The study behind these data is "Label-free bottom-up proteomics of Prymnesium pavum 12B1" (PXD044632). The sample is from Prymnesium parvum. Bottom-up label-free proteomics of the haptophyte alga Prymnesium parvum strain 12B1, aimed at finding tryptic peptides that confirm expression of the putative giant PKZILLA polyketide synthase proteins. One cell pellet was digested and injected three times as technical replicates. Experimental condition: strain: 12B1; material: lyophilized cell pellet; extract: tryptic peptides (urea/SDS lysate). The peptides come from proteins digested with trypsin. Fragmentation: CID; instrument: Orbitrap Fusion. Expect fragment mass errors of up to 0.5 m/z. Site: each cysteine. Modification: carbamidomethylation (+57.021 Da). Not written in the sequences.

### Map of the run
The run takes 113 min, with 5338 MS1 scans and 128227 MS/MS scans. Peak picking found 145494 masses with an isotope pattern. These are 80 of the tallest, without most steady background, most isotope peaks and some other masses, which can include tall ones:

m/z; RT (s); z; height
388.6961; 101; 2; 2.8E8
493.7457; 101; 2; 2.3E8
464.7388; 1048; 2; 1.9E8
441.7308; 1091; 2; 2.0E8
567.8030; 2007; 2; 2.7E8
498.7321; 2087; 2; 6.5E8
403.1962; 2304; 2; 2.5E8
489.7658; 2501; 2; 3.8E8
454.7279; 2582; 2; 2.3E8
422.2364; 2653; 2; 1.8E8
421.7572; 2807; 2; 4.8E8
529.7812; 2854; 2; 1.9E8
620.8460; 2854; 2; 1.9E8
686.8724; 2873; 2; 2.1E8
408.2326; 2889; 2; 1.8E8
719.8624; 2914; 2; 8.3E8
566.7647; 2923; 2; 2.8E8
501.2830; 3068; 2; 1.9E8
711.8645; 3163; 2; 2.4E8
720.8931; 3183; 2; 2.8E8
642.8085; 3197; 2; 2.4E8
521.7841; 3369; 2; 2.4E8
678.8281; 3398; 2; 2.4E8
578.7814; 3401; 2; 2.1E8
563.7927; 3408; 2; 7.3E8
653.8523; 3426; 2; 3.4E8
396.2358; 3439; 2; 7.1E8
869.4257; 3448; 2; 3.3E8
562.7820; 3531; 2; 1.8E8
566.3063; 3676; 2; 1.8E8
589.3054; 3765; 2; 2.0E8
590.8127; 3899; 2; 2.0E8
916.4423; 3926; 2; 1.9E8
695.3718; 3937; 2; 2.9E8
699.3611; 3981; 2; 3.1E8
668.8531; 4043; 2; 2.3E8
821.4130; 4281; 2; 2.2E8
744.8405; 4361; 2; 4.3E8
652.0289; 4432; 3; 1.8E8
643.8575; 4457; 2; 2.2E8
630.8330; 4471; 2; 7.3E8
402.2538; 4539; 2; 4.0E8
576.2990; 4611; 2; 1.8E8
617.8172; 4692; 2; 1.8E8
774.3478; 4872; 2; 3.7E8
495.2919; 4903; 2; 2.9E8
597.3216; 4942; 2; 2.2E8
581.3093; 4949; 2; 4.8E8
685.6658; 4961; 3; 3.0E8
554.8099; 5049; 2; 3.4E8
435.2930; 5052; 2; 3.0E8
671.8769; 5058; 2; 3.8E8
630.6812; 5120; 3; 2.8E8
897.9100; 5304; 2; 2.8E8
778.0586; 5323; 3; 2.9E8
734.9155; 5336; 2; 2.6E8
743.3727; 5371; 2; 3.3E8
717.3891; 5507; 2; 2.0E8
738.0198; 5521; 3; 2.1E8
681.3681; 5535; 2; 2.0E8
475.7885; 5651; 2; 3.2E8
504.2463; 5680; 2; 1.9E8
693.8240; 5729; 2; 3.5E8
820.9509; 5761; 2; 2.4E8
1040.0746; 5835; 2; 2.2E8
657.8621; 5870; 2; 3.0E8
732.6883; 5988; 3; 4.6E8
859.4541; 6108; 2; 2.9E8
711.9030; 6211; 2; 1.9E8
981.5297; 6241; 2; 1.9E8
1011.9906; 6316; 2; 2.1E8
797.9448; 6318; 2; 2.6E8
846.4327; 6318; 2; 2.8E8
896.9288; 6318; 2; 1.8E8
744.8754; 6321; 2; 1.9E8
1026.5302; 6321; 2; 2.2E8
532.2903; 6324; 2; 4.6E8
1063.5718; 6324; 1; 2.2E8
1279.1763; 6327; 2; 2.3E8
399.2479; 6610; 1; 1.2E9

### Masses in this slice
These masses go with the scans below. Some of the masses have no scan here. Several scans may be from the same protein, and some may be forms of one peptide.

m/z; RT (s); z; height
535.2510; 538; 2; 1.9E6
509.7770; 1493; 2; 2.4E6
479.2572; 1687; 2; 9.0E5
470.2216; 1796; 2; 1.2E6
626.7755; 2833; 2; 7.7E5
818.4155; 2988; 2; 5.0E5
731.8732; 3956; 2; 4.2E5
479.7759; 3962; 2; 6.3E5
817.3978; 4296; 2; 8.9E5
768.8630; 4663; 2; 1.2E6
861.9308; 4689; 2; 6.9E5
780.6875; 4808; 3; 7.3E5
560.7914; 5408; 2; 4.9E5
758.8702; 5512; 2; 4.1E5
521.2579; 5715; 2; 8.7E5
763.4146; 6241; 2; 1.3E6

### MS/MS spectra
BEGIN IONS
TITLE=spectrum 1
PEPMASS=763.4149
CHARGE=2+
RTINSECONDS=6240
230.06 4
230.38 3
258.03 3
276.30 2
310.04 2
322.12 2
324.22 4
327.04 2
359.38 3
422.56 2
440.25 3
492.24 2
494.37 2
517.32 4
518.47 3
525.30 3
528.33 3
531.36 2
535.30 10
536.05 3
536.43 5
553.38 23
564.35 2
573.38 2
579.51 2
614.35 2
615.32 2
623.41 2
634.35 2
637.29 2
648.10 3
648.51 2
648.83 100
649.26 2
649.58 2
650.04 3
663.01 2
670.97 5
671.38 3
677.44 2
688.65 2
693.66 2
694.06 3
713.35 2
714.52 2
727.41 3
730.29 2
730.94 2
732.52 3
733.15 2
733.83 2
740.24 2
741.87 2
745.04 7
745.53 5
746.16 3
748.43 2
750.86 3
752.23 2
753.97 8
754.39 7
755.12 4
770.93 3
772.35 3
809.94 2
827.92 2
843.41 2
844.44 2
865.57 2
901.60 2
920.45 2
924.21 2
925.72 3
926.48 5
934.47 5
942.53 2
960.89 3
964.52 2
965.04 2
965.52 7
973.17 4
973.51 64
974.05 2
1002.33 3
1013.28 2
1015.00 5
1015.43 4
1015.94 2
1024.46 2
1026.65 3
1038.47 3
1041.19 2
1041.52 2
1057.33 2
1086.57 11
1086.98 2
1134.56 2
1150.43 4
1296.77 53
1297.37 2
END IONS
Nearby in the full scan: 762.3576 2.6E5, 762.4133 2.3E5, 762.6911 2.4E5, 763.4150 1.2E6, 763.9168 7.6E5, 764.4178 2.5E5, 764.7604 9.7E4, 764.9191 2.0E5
Best candidate: TQPLLPLDQMLEK, probability 99%
Source protein: Matrin-type domain-containing protein (AB1Y20_013975, A0AB34II01)
Fragment matches: [(648.83, "y11^2"), (973.51, "y8"), (1296.77, "y11"), (553.38, "b5"), (1086.57, "y9"), (535.30, "b5-H2O"), (745.53, "b7-H2O"), (230.06, "b2"), (525.30, "a5"), (440.25, "b4"), (276.30, "y2")]

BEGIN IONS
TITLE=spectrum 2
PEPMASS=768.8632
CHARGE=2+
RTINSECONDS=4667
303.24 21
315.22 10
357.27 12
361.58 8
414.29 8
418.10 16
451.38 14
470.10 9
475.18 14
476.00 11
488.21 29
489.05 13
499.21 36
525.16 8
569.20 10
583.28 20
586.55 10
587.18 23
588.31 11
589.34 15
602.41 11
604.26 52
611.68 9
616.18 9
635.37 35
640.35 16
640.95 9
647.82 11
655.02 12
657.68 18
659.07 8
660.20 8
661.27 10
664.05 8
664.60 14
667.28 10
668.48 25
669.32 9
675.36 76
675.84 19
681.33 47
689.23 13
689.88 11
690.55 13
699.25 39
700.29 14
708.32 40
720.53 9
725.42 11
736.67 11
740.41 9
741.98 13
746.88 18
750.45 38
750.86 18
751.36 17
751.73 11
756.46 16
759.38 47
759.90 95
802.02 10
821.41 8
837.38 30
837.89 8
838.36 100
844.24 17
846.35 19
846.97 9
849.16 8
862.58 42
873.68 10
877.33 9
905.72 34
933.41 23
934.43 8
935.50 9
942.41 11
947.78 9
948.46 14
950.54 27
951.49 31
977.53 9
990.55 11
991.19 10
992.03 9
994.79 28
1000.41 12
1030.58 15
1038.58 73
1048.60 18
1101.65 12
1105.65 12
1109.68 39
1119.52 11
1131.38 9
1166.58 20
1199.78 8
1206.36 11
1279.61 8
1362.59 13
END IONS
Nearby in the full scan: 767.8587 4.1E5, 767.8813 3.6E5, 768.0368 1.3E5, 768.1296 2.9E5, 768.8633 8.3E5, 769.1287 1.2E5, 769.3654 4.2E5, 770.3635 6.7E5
Best candidate: GEQLASLYADADGAR, probability 99%
Source protein: Matrin-type domain-containing protein (AB1Y20_013975, A0AB34II01)
Fragment matches: [(838.36, "y8"), (759.90, "precursor-H2O^2"), (675.36, "y7"), (1038.58, "y10"), (604.26, "y6"), (681.33, "b7-H2O"), (862.58, "b8"), (699.25, "b7"), (1109.68, "y11"), (499.21, "b5"), (951.49, "y9"), (933.41, "b9"), (303.24, "y3"), (1048.60, "b10"), (418.10, "y4"), (1030.58, "b10-H2O"), (700.29, "b7+i"), (1362.59, "b14"), (1101.65, "b11-H2O"), (1119.52, "b11"), (315.22, "b3"), (569.20, "b6-NH3"), (740.41, "y14^2"), (934.43, "b9+i")]

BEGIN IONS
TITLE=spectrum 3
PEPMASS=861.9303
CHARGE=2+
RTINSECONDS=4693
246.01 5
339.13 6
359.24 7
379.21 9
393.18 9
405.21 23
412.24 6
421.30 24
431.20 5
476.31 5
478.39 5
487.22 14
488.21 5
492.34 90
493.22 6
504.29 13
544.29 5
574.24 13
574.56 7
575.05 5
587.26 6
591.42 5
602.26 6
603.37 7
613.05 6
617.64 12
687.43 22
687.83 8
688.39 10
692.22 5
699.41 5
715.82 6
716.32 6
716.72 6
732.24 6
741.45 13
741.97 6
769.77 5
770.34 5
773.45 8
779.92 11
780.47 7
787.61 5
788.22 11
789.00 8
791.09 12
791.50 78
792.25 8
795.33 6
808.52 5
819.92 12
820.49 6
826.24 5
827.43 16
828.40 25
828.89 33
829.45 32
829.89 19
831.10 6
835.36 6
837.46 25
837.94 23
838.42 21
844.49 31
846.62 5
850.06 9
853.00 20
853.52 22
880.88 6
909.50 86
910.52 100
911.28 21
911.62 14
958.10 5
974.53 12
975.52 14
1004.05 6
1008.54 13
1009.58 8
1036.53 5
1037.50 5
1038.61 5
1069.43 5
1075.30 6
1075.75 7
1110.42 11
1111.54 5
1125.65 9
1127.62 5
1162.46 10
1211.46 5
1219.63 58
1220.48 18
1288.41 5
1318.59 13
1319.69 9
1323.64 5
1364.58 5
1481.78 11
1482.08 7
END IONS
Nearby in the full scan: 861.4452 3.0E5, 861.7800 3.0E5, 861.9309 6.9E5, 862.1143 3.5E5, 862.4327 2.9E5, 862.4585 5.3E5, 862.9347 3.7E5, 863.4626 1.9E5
Best candidate: LQYVGSTDGDLSGAIAR, probability 99%
Source protein: Uncharacterized protein (AB1Y20_012243, A0AB34IP83)
Fragment matches: [(1219.63, "y13"), (421.30, "y9-H2O^2"), (405.21, "b3"), (687.43, "y7"), (853.00, "precursor-H2O^2"), (1220.48, "y13+i"), (487.22, "y5 or b4-NH3"), (741.45, "y15^2"), (574.24, "y6"), (504.29, "b4"), (1318.59, "y14"), (974.53, "y10"), (1481.78, "y15"), (1162.46, "y12"), (1319.69, "y14+i"), (359.24, "y3"), (412.24, "y4-H2O"), (246.01, "y2"), (1036.53, "b10"), (544.29, "b5-NH3"), (476.31, "a4"), (1364.58, "b14")]

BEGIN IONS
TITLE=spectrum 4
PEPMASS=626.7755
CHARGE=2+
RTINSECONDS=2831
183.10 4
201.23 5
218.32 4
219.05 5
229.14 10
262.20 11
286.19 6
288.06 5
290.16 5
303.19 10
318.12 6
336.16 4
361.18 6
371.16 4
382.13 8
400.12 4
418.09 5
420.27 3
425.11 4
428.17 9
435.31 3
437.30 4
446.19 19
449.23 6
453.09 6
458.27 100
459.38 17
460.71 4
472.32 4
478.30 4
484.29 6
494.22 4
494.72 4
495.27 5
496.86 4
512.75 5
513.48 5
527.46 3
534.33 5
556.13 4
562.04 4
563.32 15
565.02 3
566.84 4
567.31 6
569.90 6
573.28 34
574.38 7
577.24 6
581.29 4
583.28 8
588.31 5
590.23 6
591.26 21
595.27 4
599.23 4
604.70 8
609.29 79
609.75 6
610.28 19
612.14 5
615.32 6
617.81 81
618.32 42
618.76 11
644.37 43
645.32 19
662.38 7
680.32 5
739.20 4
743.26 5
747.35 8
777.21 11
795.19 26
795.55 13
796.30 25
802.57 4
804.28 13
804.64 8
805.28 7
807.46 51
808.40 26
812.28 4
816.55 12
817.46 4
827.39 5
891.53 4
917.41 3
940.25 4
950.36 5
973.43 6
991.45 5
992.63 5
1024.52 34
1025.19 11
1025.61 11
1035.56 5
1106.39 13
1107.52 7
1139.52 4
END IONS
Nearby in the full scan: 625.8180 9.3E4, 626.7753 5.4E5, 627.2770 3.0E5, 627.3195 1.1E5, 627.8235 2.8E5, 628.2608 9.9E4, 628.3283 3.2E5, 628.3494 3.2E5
Best candidate: LDGCYADPVDK, probability 99%
Source protein: Uncharacterized protein (AB1Y20_012243, A0AB34IP83)
Fragment matches: [(458.27, "y4"), (617.81, "precursor-H2O^2"), (609.29, "b5"), (807.46, "y7"), (644.37, "y6"), (573.28, "y5"), (1024.52, "y9"), (808.40, "y7+i"), (591.26, "b5-H2O"), (645.32, "y6+i"), (446.19, "b4"), (459.38, "y4+i"), (1106.39, "b10"), (262.20, "y2"), (229.14, "b2"), (428.17, "b4-H2O"), (662.38, "b6-H2O"), (574.38, "y5+i"), (1107.52, "b10+i"), (286.19, "b3"), (361.18, "y3"), (973.43, "b9-H2O"), (680.32, "b6"), (991.45, "b9"), (201.23, "a2"), (1139.52, "y10"), (581.29, "a5")]

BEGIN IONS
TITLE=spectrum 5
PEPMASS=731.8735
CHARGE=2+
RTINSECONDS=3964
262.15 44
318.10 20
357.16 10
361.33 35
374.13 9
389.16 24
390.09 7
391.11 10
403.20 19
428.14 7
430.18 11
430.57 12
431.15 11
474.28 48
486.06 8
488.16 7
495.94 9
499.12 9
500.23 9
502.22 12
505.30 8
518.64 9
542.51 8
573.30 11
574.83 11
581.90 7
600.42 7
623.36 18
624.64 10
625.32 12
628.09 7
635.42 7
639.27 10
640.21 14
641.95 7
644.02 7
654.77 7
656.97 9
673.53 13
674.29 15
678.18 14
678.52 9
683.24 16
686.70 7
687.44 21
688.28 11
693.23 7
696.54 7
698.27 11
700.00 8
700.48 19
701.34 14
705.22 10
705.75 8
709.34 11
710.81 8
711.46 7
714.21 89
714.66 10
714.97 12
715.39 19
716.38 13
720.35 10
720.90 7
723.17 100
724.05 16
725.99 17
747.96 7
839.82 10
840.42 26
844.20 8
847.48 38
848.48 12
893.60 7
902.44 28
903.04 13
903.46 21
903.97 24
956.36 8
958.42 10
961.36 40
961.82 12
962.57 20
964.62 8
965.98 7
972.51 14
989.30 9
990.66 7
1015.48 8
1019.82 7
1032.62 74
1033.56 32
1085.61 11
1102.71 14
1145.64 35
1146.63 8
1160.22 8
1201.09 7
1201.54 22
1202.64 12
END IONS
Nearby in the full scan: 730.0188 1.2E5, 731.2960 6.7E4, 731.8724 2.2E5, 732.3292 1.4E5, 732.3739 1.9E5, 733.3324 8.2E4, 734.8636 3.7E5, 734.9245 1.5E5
Best candidate: GPYIANCNVIVSR, probability 99%
Source protein: Uncharacterized protein (AB1Y20_012243, A0AB34IP83)
Fragment matches: [(723.17, "precursor-H2O^2"), (1032.62, "y9"), (474.28, "y4"), (262.15, "y2"), (961.36, "y8"), (847.48, "y7"), (361.33, "y3"), (1145.64, "y10"), (1033.56, "y9+i"), (1201.54, "b11"), (687.44, "y6"), (318.10, "b3"), (403.20, "a4"), (502.22, "b5"), (1202.64, "b11+i"), (848.48, "y7+i"), (573.30, "y5 or y10^2"), (688.28, "y6+i"), (1146.63, "y10+i"), (1015.48, "y9-NH3"), (654.77, "y11^2")]

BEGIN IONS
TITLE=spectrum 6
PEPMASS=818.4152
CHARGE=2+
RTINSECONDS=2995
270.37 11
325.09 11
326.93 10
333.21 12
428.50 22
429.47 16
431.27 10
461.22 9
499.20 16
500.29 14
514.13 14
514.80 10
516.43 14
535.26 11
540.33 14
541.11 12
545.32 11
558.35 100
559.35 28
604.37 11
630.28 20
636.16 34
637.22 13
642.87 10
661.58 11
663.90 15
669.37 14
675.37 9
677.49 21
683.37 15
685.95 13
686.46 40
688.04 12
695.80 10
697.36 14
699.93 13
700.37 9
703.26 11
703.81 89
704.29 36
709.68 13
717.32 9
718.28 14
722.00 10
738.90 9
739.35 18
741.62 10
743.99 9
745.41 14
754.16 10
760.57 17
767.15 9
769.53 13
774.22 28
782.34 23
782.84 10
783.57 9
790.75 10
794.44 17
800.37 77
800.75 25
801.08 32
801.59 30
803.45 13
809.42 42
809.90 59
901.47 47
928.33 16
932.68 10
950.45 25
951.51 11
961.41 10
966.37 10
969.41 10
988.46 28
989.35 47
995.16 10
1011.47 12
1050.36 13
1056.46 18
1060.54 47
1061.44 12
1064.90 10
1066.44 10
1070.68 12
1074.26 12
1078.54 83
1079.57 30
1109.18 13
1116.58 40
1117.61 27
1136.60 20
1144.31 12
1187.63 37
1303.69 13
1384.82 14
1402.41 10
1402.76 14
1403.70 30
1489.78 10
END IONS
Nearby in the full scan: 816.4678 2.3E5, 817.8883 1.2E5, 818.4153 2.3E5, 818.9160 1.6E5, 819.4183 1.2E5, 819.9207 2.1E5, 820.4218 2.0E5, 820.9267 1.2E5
Best candidate: LSTFAGASSQQPQVSK, probability 99%
Source protein: histidine kinase (AB1Y20_023688, A0AB34JFF5)
Fragment matches: [(558.35, "y5"), (1078.54, "b11"), (809.90, "precursor-H2O^2"), (901.47, "y8"), (1060.54, "b11-H2O"), (686.46, "y6"), (1116.58, "y11"), (1187.63, "y12"), (1079.57, "b11+i"), (988.46, "y9"), (1117.61, "y11+i"), (950.45, "b10"), (630.28, "b7-H2O"), (669.37, "y6-NH3"), (540.33, "y5-H2O"), (1402.76, "b14"), (1303.69, "b13"), (1061.44, "b11-H2O+i"), (333.21, "y3"), (951.51, "b10+i"), (1489.78, "b15"), (431.27, "b4-H2O"), (717.32, "b8-H2O"), (461.22, "y4")]

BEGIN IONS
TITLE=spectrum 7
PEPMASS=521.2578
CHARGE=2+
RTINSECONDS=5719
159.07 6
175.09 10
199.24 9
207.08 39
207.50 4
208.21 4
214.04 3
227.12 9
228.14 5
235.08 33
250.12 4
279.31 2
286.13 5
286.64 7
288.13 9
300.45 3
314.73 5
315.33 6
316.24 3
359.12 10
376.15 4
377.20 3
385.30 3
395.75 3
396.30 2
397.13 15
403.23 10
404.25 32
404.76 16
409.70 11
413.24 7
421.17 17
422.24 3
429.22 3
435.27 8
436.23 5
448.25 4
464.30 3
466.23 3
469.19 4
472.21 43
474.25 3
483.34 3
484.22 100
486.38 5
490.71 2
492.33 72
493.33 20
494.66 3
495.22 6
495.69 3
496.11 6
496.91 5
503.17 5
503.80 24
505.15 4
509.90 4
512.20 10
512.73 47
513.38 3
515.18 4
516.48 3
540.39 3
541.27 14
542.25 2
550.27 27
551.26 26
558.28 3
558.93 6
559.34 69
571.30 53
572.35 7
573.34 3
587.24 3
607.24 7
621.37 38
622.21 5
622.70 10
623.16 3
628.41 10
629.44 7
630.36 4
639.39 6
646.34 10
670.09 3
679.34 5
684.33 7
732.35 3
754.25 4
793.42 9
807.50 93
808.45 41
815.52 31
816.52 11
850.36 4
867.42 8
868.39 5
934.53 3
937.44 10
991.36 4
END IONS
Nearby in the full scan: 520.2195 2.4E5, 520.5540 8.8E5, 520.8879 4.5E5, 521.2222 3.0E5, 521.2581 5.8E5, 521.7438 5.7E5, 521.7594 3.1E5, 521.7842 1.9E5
Best candidate: AYWEGFLR, probability 99%
Source protein: Matrin-type domain-containing protein (AB1Y20_013975, A0AB34II01)
Fragment matches: [(807.50, "y6"), (492.33, "y4"), (808.45, "y6+i"), (207.08, "a2"), (621.37, "y5"), (235.08, "b2"), (404.25, "y6^2"), (550.27, "b4"), (493.33, "y4+i"), (421.17, "b3"), (175.09, "y1"), (403.23, "b3-H2O"), (512.20, "precursor-H2O^2"), (288.13, "y2"), (435.27, "y3"), (867.42, "b7"), (607.24, "b5"), (159.07, "W immonium"), (622.21, "y5+i"), (868.39, "b7+i"), (754.25, "b6"), (422.24, "b3+i")]

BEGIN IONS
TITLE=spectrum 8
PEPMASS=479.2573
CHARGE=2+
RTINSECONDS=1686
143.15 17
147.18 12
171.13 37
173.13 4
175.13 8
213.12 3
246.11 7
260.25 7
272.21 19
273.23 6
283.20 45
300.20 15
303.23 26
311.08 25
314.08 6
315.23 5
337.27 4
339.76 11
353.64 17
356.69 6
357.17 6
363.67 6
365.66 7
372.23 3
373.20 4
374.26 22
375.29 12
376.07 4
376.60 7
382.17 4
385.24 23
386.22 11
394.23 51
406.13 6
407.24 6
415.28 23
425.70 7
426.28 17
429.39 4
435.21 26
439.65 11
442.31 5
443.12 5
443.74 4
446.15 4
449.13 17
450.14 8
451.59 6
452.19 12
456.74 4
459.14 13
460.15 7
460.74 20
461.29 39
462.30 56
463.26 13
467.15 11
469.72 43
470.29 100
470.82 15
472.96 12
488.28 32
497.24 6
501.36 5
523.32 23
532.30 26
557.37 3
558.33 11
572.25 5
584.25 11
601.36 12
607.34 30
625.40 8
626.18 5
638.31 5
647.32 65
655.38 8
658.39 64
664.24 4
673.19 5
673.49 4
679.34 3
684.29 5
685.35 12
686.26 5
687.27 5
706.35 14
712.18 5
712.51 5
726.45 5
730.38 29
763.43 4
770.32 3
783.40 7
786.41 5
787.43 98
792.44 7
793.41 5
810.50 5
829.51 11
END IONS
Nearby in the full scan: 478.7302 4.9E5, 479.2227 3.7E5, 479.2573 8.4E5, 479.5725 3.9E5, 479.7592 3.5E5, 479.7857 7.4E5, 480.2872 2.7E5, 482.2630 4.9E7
Best candidate: AVEGLNAGAR, probability 99%
Source protein: Uncharacterized protein (AB1Y20_012243, A0AB34IP83)
Fragment matches: [(787.43, "y8"), (658.39, "y7"), (394.23, "y8^2"), (171.13, "b2"), (488.28, "y5"), (303.23, "y3"), (374.26, "y4"), (272.21, "a3"), (143.15, "a2"), (300.20, "b3"), (452.19, "b5-H2O"), (601.36, "y6"), (584.25, "b6"), (175.13, "y1"), (655.38, "b7"), (246.11, "y2"), (783.40, "b9"), (442.31, "a5"), (638.31, "b7-NH3"), (712.51, "b8")]

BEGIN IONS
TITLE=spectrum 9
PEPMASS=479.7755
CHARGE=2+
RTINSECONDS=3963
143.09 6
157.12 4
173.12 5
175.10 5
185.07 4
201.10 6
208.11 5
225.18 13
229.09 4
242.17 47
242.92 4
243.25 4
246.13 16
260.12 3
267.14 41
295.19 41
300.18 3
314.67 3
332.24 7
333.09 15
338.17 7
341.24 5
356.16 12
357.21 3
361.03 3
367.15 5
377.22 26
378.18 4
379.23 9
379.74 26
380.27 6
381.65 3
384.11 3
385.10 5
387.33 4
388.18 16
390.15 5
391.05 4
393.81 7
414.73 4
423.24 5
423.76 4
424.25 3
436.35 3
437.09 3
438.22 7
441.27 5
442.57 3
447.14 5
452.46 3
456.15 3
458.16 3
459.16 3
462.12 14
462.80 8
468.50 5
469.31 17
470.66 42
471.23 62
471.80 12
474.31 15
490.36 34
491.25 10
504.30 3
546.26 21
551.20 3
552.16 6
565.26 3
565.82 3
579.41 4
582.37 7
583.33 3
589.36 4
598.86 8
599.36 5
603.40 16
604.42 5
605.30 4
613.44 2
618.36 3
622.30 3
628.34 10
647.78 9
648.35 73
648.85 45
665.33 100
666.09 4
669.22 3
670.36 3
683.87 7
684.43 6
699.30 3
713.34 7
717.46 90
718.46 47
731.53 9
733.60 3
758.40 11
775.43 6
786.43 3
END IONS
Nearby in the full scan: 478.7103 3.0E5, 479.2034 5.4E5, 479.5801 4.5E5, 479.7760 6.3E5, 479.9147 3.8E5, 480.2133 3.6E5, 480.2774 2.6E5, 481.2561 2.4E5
Best candidate: LQNLLMAR, probability 99%
Source protein: Uncharacterized protein (AB1Y20_012243, A0AB34IP83)
Fragment matches: [(717.46, "y6"), (471.23, "precursor-H2O^2"), (242.17, "b2"), (718.46, "y6+i"), (490.36, "y4"), (377.22, "y3"), (469.31, "b4"), (246.13, "y2"), (603.40, "y5"), (225.18, "b2-NH3"), (356.16, "b3"), (491.25, "y4+i"), (582.37, "b5"), (338.17, "b3-H2O"), (713.34, "b6"), (175.10, "y1"), (604.42, "y5+i"), (378.18, "y3+i"), (157.12, "y1-H2O"), (357.21, "b3+i"), (583.33, "b5+i")]

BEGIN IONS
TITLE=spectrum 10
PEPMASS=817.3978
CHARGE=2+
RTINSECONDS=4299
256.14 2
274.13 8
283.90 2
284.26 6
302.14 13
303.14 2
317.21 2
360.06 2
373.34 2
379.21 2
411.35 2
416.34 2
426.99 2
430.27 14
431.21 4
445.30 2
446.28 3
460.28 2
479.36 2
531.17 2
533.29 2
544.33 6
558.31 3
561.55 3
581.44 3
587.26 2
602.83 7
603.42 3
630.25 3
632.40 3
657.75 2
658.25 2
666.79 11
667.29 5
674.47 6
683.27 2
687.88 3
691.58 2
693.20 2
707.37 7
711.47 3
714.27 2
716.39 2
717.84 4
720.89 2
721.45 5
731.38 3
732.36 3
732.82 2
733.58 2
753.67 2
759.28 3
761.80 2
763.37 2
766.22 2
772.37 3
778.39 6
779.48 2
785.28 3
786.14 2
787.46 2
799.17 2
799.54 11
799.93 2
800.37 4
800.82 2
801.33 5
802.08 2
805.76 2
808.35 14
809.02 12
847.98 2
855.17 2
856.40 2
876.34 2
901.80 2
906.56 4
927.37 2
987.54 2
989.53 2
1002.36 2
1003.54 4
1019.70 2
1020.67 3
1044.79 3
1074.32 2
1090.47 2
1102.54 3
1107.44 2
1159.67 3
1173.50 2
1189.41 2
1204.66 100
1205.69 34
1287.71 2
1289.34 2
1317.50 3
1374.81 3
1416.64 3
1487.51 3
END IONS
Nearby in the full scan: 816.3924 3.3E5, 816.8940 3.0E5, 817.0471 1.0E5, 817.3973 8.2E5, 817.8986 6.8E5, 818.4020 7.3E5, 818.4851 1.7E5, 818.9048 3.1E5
Best candidate: DWQPSNQAYVQVAK, probability 99%
Source protein: Uncharacterized protein (AB1Y20_012243, A0AB34IP83)
Fragment matches: [(1204.66, "y11"), (1205.69, "y11+i"), (808.35, "precursor-H2O^2"), (430.27, "b3"), (302.14, "b2"), (666.79, "y12^2"), (274.13, "a2"), (602.83, "y11^2"), (707.37, "y6"), (778.39, "y7"), (284.26, "b2-H2O"), (544.33, "y5"), (906.56, "y8"), (431.21, "b3+i"), (1003.54, "y9-NH3"), (1416.64, "b12"), (1020.67, "y9"), (856.40, "b7"), (445.30, "y4"), (927.37, "b8"), (317.21, "y3"), (1090.47, "b9"), (779.48, "y7+i")]

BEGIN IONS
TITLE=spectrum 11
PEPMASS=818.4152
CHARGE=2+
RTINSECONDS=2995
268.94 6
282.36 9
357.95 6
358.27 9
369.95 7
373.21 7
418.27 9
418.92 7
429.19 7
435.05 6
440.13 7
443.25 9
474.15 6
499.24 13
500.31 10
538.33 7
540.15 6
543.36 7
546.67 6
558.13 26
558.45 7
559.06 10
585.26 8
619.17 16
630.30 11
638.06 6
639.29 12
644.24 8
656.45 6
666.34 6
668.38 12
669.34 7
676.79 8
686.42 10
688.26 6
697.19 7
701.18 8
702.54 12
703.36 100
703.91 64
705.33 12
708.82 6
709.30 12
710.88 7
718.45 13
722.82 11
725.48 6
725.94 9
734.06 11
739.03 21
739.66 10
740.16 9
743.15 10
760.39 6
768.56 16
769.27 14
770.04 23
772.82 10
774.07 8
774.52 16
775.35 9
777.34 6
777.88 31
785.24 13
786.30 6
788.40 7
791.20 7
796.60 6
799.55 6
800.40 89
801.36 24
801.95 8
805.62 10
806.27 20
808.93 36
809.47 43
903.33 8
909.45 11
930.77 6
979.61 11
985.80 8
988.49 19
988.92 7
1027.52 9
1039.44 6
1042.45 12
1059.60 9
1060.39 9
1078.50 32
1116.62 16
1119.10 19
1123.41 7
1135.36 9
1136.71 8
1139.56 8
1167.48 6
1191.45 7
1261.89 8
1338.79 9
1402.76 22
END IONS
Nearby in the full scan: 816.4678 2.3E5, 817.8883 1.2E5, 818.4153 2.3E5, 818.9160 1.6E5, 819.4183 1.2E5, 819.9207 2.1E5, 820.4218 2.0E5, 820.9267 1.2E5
The same precursor as scan 6 and at about the same time. Recurring here: that scan's b11, b14, y5, y6, y9 and y11.
Best candidate: LSTFAGASSQQPQVSK, probability 90%
Source protein: histidine kinase (AB1Y20_023688, A0AB34JFF5)
Fragment matches: [(809.47, "precursor-H2O^2"), (1078.50, "b11"), (558.13, "y5"), (1402.76, "b14"), (988.49, "y9"), (1116.62, "y11"), (718.45, "y14^2"), (1042.45, "y10-NH3"), (630.30, "b7-H2O"), (686.42, "y6"), (1059.60, "y10"), (443.25, "y4-H2O")]

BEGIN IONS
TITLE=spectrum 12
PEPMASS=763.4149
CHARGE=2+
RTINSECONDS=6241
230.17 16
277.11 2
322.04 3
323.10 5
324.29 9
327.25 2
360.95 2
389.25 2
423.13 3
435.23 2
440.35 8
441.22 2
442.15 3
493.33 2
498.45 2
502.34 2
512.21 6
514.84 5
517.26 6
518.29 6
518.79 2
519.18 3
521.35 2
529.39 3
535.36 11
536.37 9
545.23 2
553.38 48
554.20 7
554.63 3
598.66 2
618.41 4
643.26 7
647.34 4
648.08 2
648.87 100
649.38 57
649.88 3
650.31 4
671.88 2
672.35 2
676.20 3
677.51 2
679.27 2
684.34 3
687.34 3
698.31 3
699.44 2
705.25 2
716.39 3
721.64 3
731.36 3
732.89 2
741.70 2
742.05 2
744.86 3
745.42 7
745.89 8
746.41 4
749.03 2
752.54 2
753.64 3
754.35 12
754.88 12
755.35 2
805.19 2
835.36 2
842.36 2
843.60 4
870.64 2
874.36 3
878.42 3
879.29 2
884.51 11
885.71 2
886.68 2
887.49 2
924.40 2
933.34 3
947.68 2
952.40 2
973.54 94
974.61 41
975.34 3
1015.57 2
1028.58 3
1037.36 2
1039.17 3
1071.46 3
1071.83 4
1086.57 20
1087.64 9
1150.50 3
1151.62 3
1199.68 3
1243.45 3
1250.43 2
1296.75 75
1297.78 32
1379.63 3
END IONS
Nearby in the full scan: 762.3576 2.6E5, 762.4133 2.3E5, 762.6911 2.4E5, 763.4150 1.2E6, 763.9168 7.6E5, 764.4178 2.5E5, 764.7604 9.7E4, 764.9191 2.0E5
The same precursor as scan 1 and at about the same time. Recurring here: that scan's b2, b4, b5, y8, y9, y11 and y11^2.
Best candidate: TQPLLPLDQMLEK, probability 99%
Source protein: Matrin-type domain-containing protein (AB1Y20_013975, A0AB34II01)
Fragment matches: [(648.87, "y11^2"), (973.54, "y8"), (1296.75, "y11"), (553.38, "b5"), (974.61, "y8+i"), (1297.78, "y11+i"), (1086.57, "y9"), (230.17, "b2"), (754.35, "precursor-H2O^2"), (535.36, "b5-H2O"), (1087.64, "y9+i"), (440.35, "b4"), (554.20, "b5+i"), (1199.68, "y10"), (327.25, "b3"), (441.22, "b4+i"), (502.34, "y4-H2O"), (389.25, "y3")]

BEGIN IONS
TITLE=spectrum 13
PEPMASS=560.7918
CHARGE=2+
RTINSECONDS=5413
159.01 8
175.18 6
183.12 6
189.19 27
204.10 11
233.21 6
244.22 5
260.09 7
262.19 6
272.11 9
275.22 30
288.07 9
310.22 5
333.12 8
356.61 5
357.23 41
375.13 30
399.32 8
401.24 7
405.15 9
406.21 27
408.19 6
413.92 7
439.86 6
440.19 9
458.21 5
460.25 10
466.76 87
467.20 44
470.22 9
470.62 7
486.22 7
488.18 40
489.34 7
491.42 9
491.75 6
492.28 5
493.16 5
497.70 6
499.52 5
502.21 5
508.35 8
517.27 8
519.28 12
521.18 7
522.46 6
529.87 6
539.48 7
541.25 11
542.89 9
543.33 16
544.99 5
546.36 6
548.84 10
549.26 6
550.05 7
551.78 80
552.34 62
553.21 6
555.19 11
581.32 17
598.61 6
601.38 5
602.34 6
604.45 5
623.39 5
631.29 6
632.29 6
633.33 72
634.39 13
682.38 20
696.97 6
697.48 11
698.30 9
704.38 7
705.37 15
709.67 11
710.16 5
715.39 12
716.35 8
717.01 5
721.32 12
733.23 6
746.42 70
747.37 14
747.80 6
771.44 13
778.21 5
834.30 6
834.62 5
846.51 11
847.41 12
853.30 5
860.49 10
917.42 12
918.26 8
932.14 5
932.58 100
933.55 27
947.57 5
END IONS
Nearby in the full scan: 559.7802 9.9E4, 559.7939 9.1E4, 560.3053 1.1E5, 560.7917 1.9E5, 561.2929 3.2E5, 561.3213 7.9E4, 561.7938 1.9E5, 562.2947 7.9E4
Best candidate: STWINLMAGK, probability 99%
Source protein: Uncharacterized protein (AB1Y20_012243, A0AB34IP83)
Fragment matches: [(932.58, "y8"), (466.76, "y8^2"), (551.78, "precursor-H2O^2"), (633.33, "y6"), (746.42, "y7"), (357.23, "b3-H2O"), (488.18, "b4"), (275.22, "y3"), (375.13, "b3"), (933.55, "y8+i"), (189.19, "b2"), (406.21, "y4"), (747.37, "y7+i"), (634.39, "y6+i"), (917.42, "b8"), (519.28, "y5"), (715.39, "b6"), (846.51, "b7"), (204.10, "y2"), (460.25, "a4"), (470.22, "b4-H2O"), (159.01, "W immonium"), (918.26, "b8+i"), (489.34, "b4+i"), (602.34, "b5")]

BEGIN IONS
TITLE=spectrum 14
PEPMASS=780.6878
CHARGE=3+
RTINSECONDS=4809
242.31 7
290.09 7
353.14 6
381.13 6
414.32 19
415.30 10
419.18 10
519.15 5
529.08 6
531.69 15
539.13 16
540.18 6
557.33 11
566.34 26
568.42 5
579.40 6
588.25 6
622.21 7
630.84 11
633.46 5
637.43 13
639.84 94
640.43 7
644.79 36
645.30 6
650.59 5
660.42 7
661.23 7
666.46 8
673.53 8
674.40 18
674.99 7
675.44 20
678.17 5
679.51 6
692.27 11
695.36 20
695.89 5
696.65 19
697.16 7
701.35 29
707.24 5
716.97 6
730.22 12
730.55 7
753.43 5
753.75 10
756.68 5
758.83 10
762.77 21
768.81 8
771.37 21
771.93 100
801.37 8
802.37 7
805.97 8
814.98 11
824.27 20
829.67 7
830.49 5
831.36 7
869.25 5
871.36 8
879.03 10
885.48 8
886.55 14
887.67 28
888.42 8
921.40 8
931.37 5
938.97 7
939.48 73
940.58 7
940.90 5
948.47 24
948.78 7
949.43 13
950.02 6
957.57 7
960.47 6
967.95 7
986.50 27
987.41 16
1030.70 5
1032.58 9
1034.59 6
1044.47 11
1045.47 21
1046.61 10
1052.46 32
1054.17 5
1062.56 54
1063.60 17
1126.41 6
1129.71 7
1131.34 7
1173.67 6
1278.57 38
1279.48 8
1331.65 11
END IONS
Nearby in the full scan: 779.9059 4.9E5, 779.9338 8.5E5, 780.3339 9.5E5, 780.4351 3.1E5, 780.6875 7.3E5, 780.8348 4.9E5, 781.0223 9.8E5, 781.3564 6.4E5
Best candidate: LKAESGGSAFNPELDEEFEDR, probability 99%
Source protein: Matrin-type domain-containing protein (AB1Y20_013975, A0AB34II01)
Fragment matches: [(639.84, "y10^2"), (939.48, "y7"), (1062.56, "b11"), (1278.57, "y10"), (644.79, "b13^2"), (1052.46, "y8"), (701.35, "b14^2"), (566.34, "y4"), (948.47, "b10"), (824.27, "y6"), (695.36, "y5"), (696.65, "y11^2"), (414.32, "a4"), (1063.60, "b11+i"), (531.69, "b11^2"), (630.84, "y10-H2O^2"), (419.18, "y3"), (879.03, "b17-H2O^2"), (758.83, "b15^2"), (805.97, "y13^2"), (921.40, "y7-H2O"), (801.37, "b9"), (1279.48, "y10+i"), (730.55, "b8"), (940.58, "y7+i"), (242.31, "b2"), (290.09, "y2"), (568.42, "b6-H2O")]

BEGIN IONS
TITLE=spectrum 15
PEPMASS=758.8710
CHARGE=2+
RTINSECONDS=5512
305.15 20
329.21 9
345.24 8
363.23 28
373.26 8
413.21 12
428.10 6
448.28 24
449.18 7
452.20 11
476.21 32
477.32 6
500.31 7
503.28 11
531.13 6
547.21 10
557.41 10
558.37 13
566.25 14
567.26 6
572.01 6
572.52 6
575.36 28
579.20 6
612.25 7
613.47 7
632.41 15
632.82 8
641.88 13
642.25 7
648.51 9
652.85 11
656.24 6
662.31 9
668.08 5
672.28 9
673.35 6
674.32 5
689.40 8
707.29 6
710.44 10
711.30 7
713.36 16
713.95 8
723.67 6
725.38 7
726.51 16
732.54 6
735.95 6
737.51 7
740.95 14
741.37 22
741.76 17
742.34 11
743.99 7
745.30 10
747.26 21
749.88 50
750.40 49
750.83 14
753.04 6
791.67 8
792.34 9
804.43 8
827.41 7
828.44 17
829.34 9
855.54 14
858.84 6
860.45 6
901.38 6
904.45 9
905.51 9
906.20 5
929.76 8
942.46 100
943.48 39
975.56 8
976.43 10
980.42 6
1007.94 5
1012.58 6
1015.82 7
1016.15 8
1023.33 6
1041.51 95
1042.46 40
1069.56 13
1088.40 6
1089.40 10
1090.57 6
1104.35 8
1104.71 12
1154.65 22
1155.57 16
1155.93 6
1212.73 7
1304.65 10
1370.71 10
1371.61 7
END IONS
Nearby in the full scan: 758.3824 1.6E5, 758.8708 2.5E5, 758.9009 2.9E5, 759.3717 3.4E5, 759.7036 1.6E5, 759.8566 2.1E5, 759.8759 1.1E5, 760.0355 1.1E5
Best candidate: FSQIVNDFNFSAK, probability 99%
Source protein: Uncharacterized protein (AB1Y20_012243, A0AB34IP83)
Fragment matches: [(942.46, "y8"), (1041.51, "y9"), (749.88, "precursor-H2O^2"), (1042.46, "y9+i"), (943.48, "y8+i"), (476.21, "b4"), (575.36, "b5"), (363.23, "b3"), (448.28, "a4"), (1154.65, "y10"), (305.15, "y3"), (828.44, "y7"), (1155.57, "y10+i"), (713.36, "y6"), (566.25, "y5"), (558.37, "b5-NH3"), (641.88, "y11^2"), (452.20, "y4"), (1370.71, "b12"), (557.41, "b5-H2O"), (672.28, "b6-NH3"), (829.34, "y7+i"), (689.40, "b6"), (345.24, "b3-H2O"), (804.43, "b7"), (1212.73, "b10"), (1371.61, "b12+i"), (567.26, "y5+i"), (477.32, "b4+i")]

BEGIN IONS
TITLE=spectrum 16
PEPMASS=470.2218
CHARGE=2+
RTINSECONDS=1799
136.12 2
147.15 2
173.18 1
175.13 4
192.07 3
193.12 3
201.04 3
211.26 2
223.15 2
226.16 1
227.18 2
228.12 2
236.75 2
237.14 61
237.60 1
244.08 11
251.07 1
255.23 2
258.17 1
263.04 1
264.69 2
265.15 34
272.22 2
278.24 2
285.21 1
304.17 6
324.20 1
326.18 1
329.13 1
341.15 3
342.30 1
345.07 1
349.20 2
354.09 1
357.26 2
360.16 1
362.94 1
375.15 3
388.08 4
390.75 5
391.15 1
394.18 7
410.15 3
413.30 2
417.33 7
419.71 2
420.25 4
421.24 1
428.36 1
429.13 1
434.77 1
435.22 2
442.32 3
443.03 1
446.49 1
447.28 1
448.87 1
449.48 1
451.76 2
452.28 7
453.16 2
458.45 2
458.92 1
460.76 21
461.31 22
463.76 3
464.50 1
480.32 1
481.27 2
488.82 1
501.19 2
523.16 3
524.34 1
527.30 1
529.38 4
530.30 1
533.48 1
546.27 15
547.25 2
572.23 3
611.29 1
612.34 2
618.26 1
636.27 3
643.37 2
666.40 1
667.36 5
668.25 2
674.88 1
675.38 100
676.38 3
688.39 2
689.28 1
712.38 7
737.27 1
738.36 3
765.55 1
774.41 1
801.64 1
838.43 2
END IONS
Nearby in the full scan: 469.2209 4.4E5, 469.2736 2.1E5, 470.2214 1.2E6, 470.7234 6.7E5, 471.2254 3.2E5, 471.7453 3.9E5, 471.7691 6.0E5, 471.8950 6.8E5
Best candidate: TYEEIER, probability 99%
Source protein: Matrin-type domain-containing protein (AB1Y20_013975, A0AB34II01)
Fragment matches: [(675.38, "y5"), (237.14, "a2"), (265.15, "b2"), (461.31, "precursor-H2O^2"), (546.27, "y4"), (394.18, "b3"), (417.33, "y3"), (304.17, "y2"), (529.38, "y4-NH3"), (175.13, "y1"), (636.27, "b5"), (523.16, "b4"), (676.38, "y5+i"), (547.25, "y4+i"), (530.30, "y4-NH3+i"), (524.34, "b4+i")]

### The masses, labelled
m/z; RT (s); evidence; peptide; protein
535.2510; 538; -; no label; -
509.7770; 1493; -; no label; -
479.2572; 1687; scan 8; AVEGLNAGAR; Uncharacterized protein (A0AB34IP83)
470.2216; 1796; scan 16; TYEEIER; Matrin-type domain-containing protein (A0AB34II01)
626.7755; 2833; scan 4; LDGCYADPVDK; Uncharacterized protein (A0AB34IP83)
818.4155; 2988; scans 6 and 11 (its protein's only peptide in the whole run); LSTFAGASSQQPQVSK; histidine kinase (A0AB34JFF5) (rests on one peptide)
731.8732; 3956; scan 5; GPYIANCNVIVSR; Uncharacterized protein (A0AB34IP83)
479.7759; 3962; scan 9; LQNLLMAR; Uncharacterized protein (A0AB34IP83)
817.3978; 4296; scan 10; DWQPSNQAYVQVAK; Uncharacterized protein (A0AB34IP83)
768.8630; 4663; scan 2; GEQLASLYADADGAR; Matrin-type domain-containing protein (A0AB34II01)
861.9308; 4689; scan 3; LQYVGSTDGDLSGAIAR; Uncharacterized protein (A0AB34IP83)
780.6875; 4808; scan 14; LKAESGGSAFNPELDEEFEDR; Matrin-type domain-containing protein (A0AB34II01)
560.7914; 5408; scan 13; STWINLMAGK; Uncharacterized protein (A0AB34IP83)
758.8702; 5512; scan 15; FSQIVNDFNFSAK; Uncharacterized protein (A0AB34IP83)
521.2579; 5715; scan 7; AYWEGFLR; Matrin-type domain-containing protein (A0AB34II01)
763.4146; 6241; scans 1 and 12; TQPLLPLDQMLEK; Matrin-type domain-containing protein (A0AB34II01)

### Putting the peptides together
- Scans 1, 2, 7, 12, 14 and 16: 5 peptides of Matrin-type domain-containing protein (AB1Y20_013975, A0AB34II01). These scans cover residues 58-72, 190-197, 199-211, 354-360 and 469-489 of its 509 residues.
- Scans 3, 4, 5, 8, 9, 10, 13 and 15: 8 peptides of Uncharacterized protein (AB1Y20_012243, A0AB34IP83). These scans cover residues 674-690, 927-936, 1553-1563, 2098-2110, 2428-2440, 2489-2498, 2757-2764 and 3351-3364 of its 3778 residues.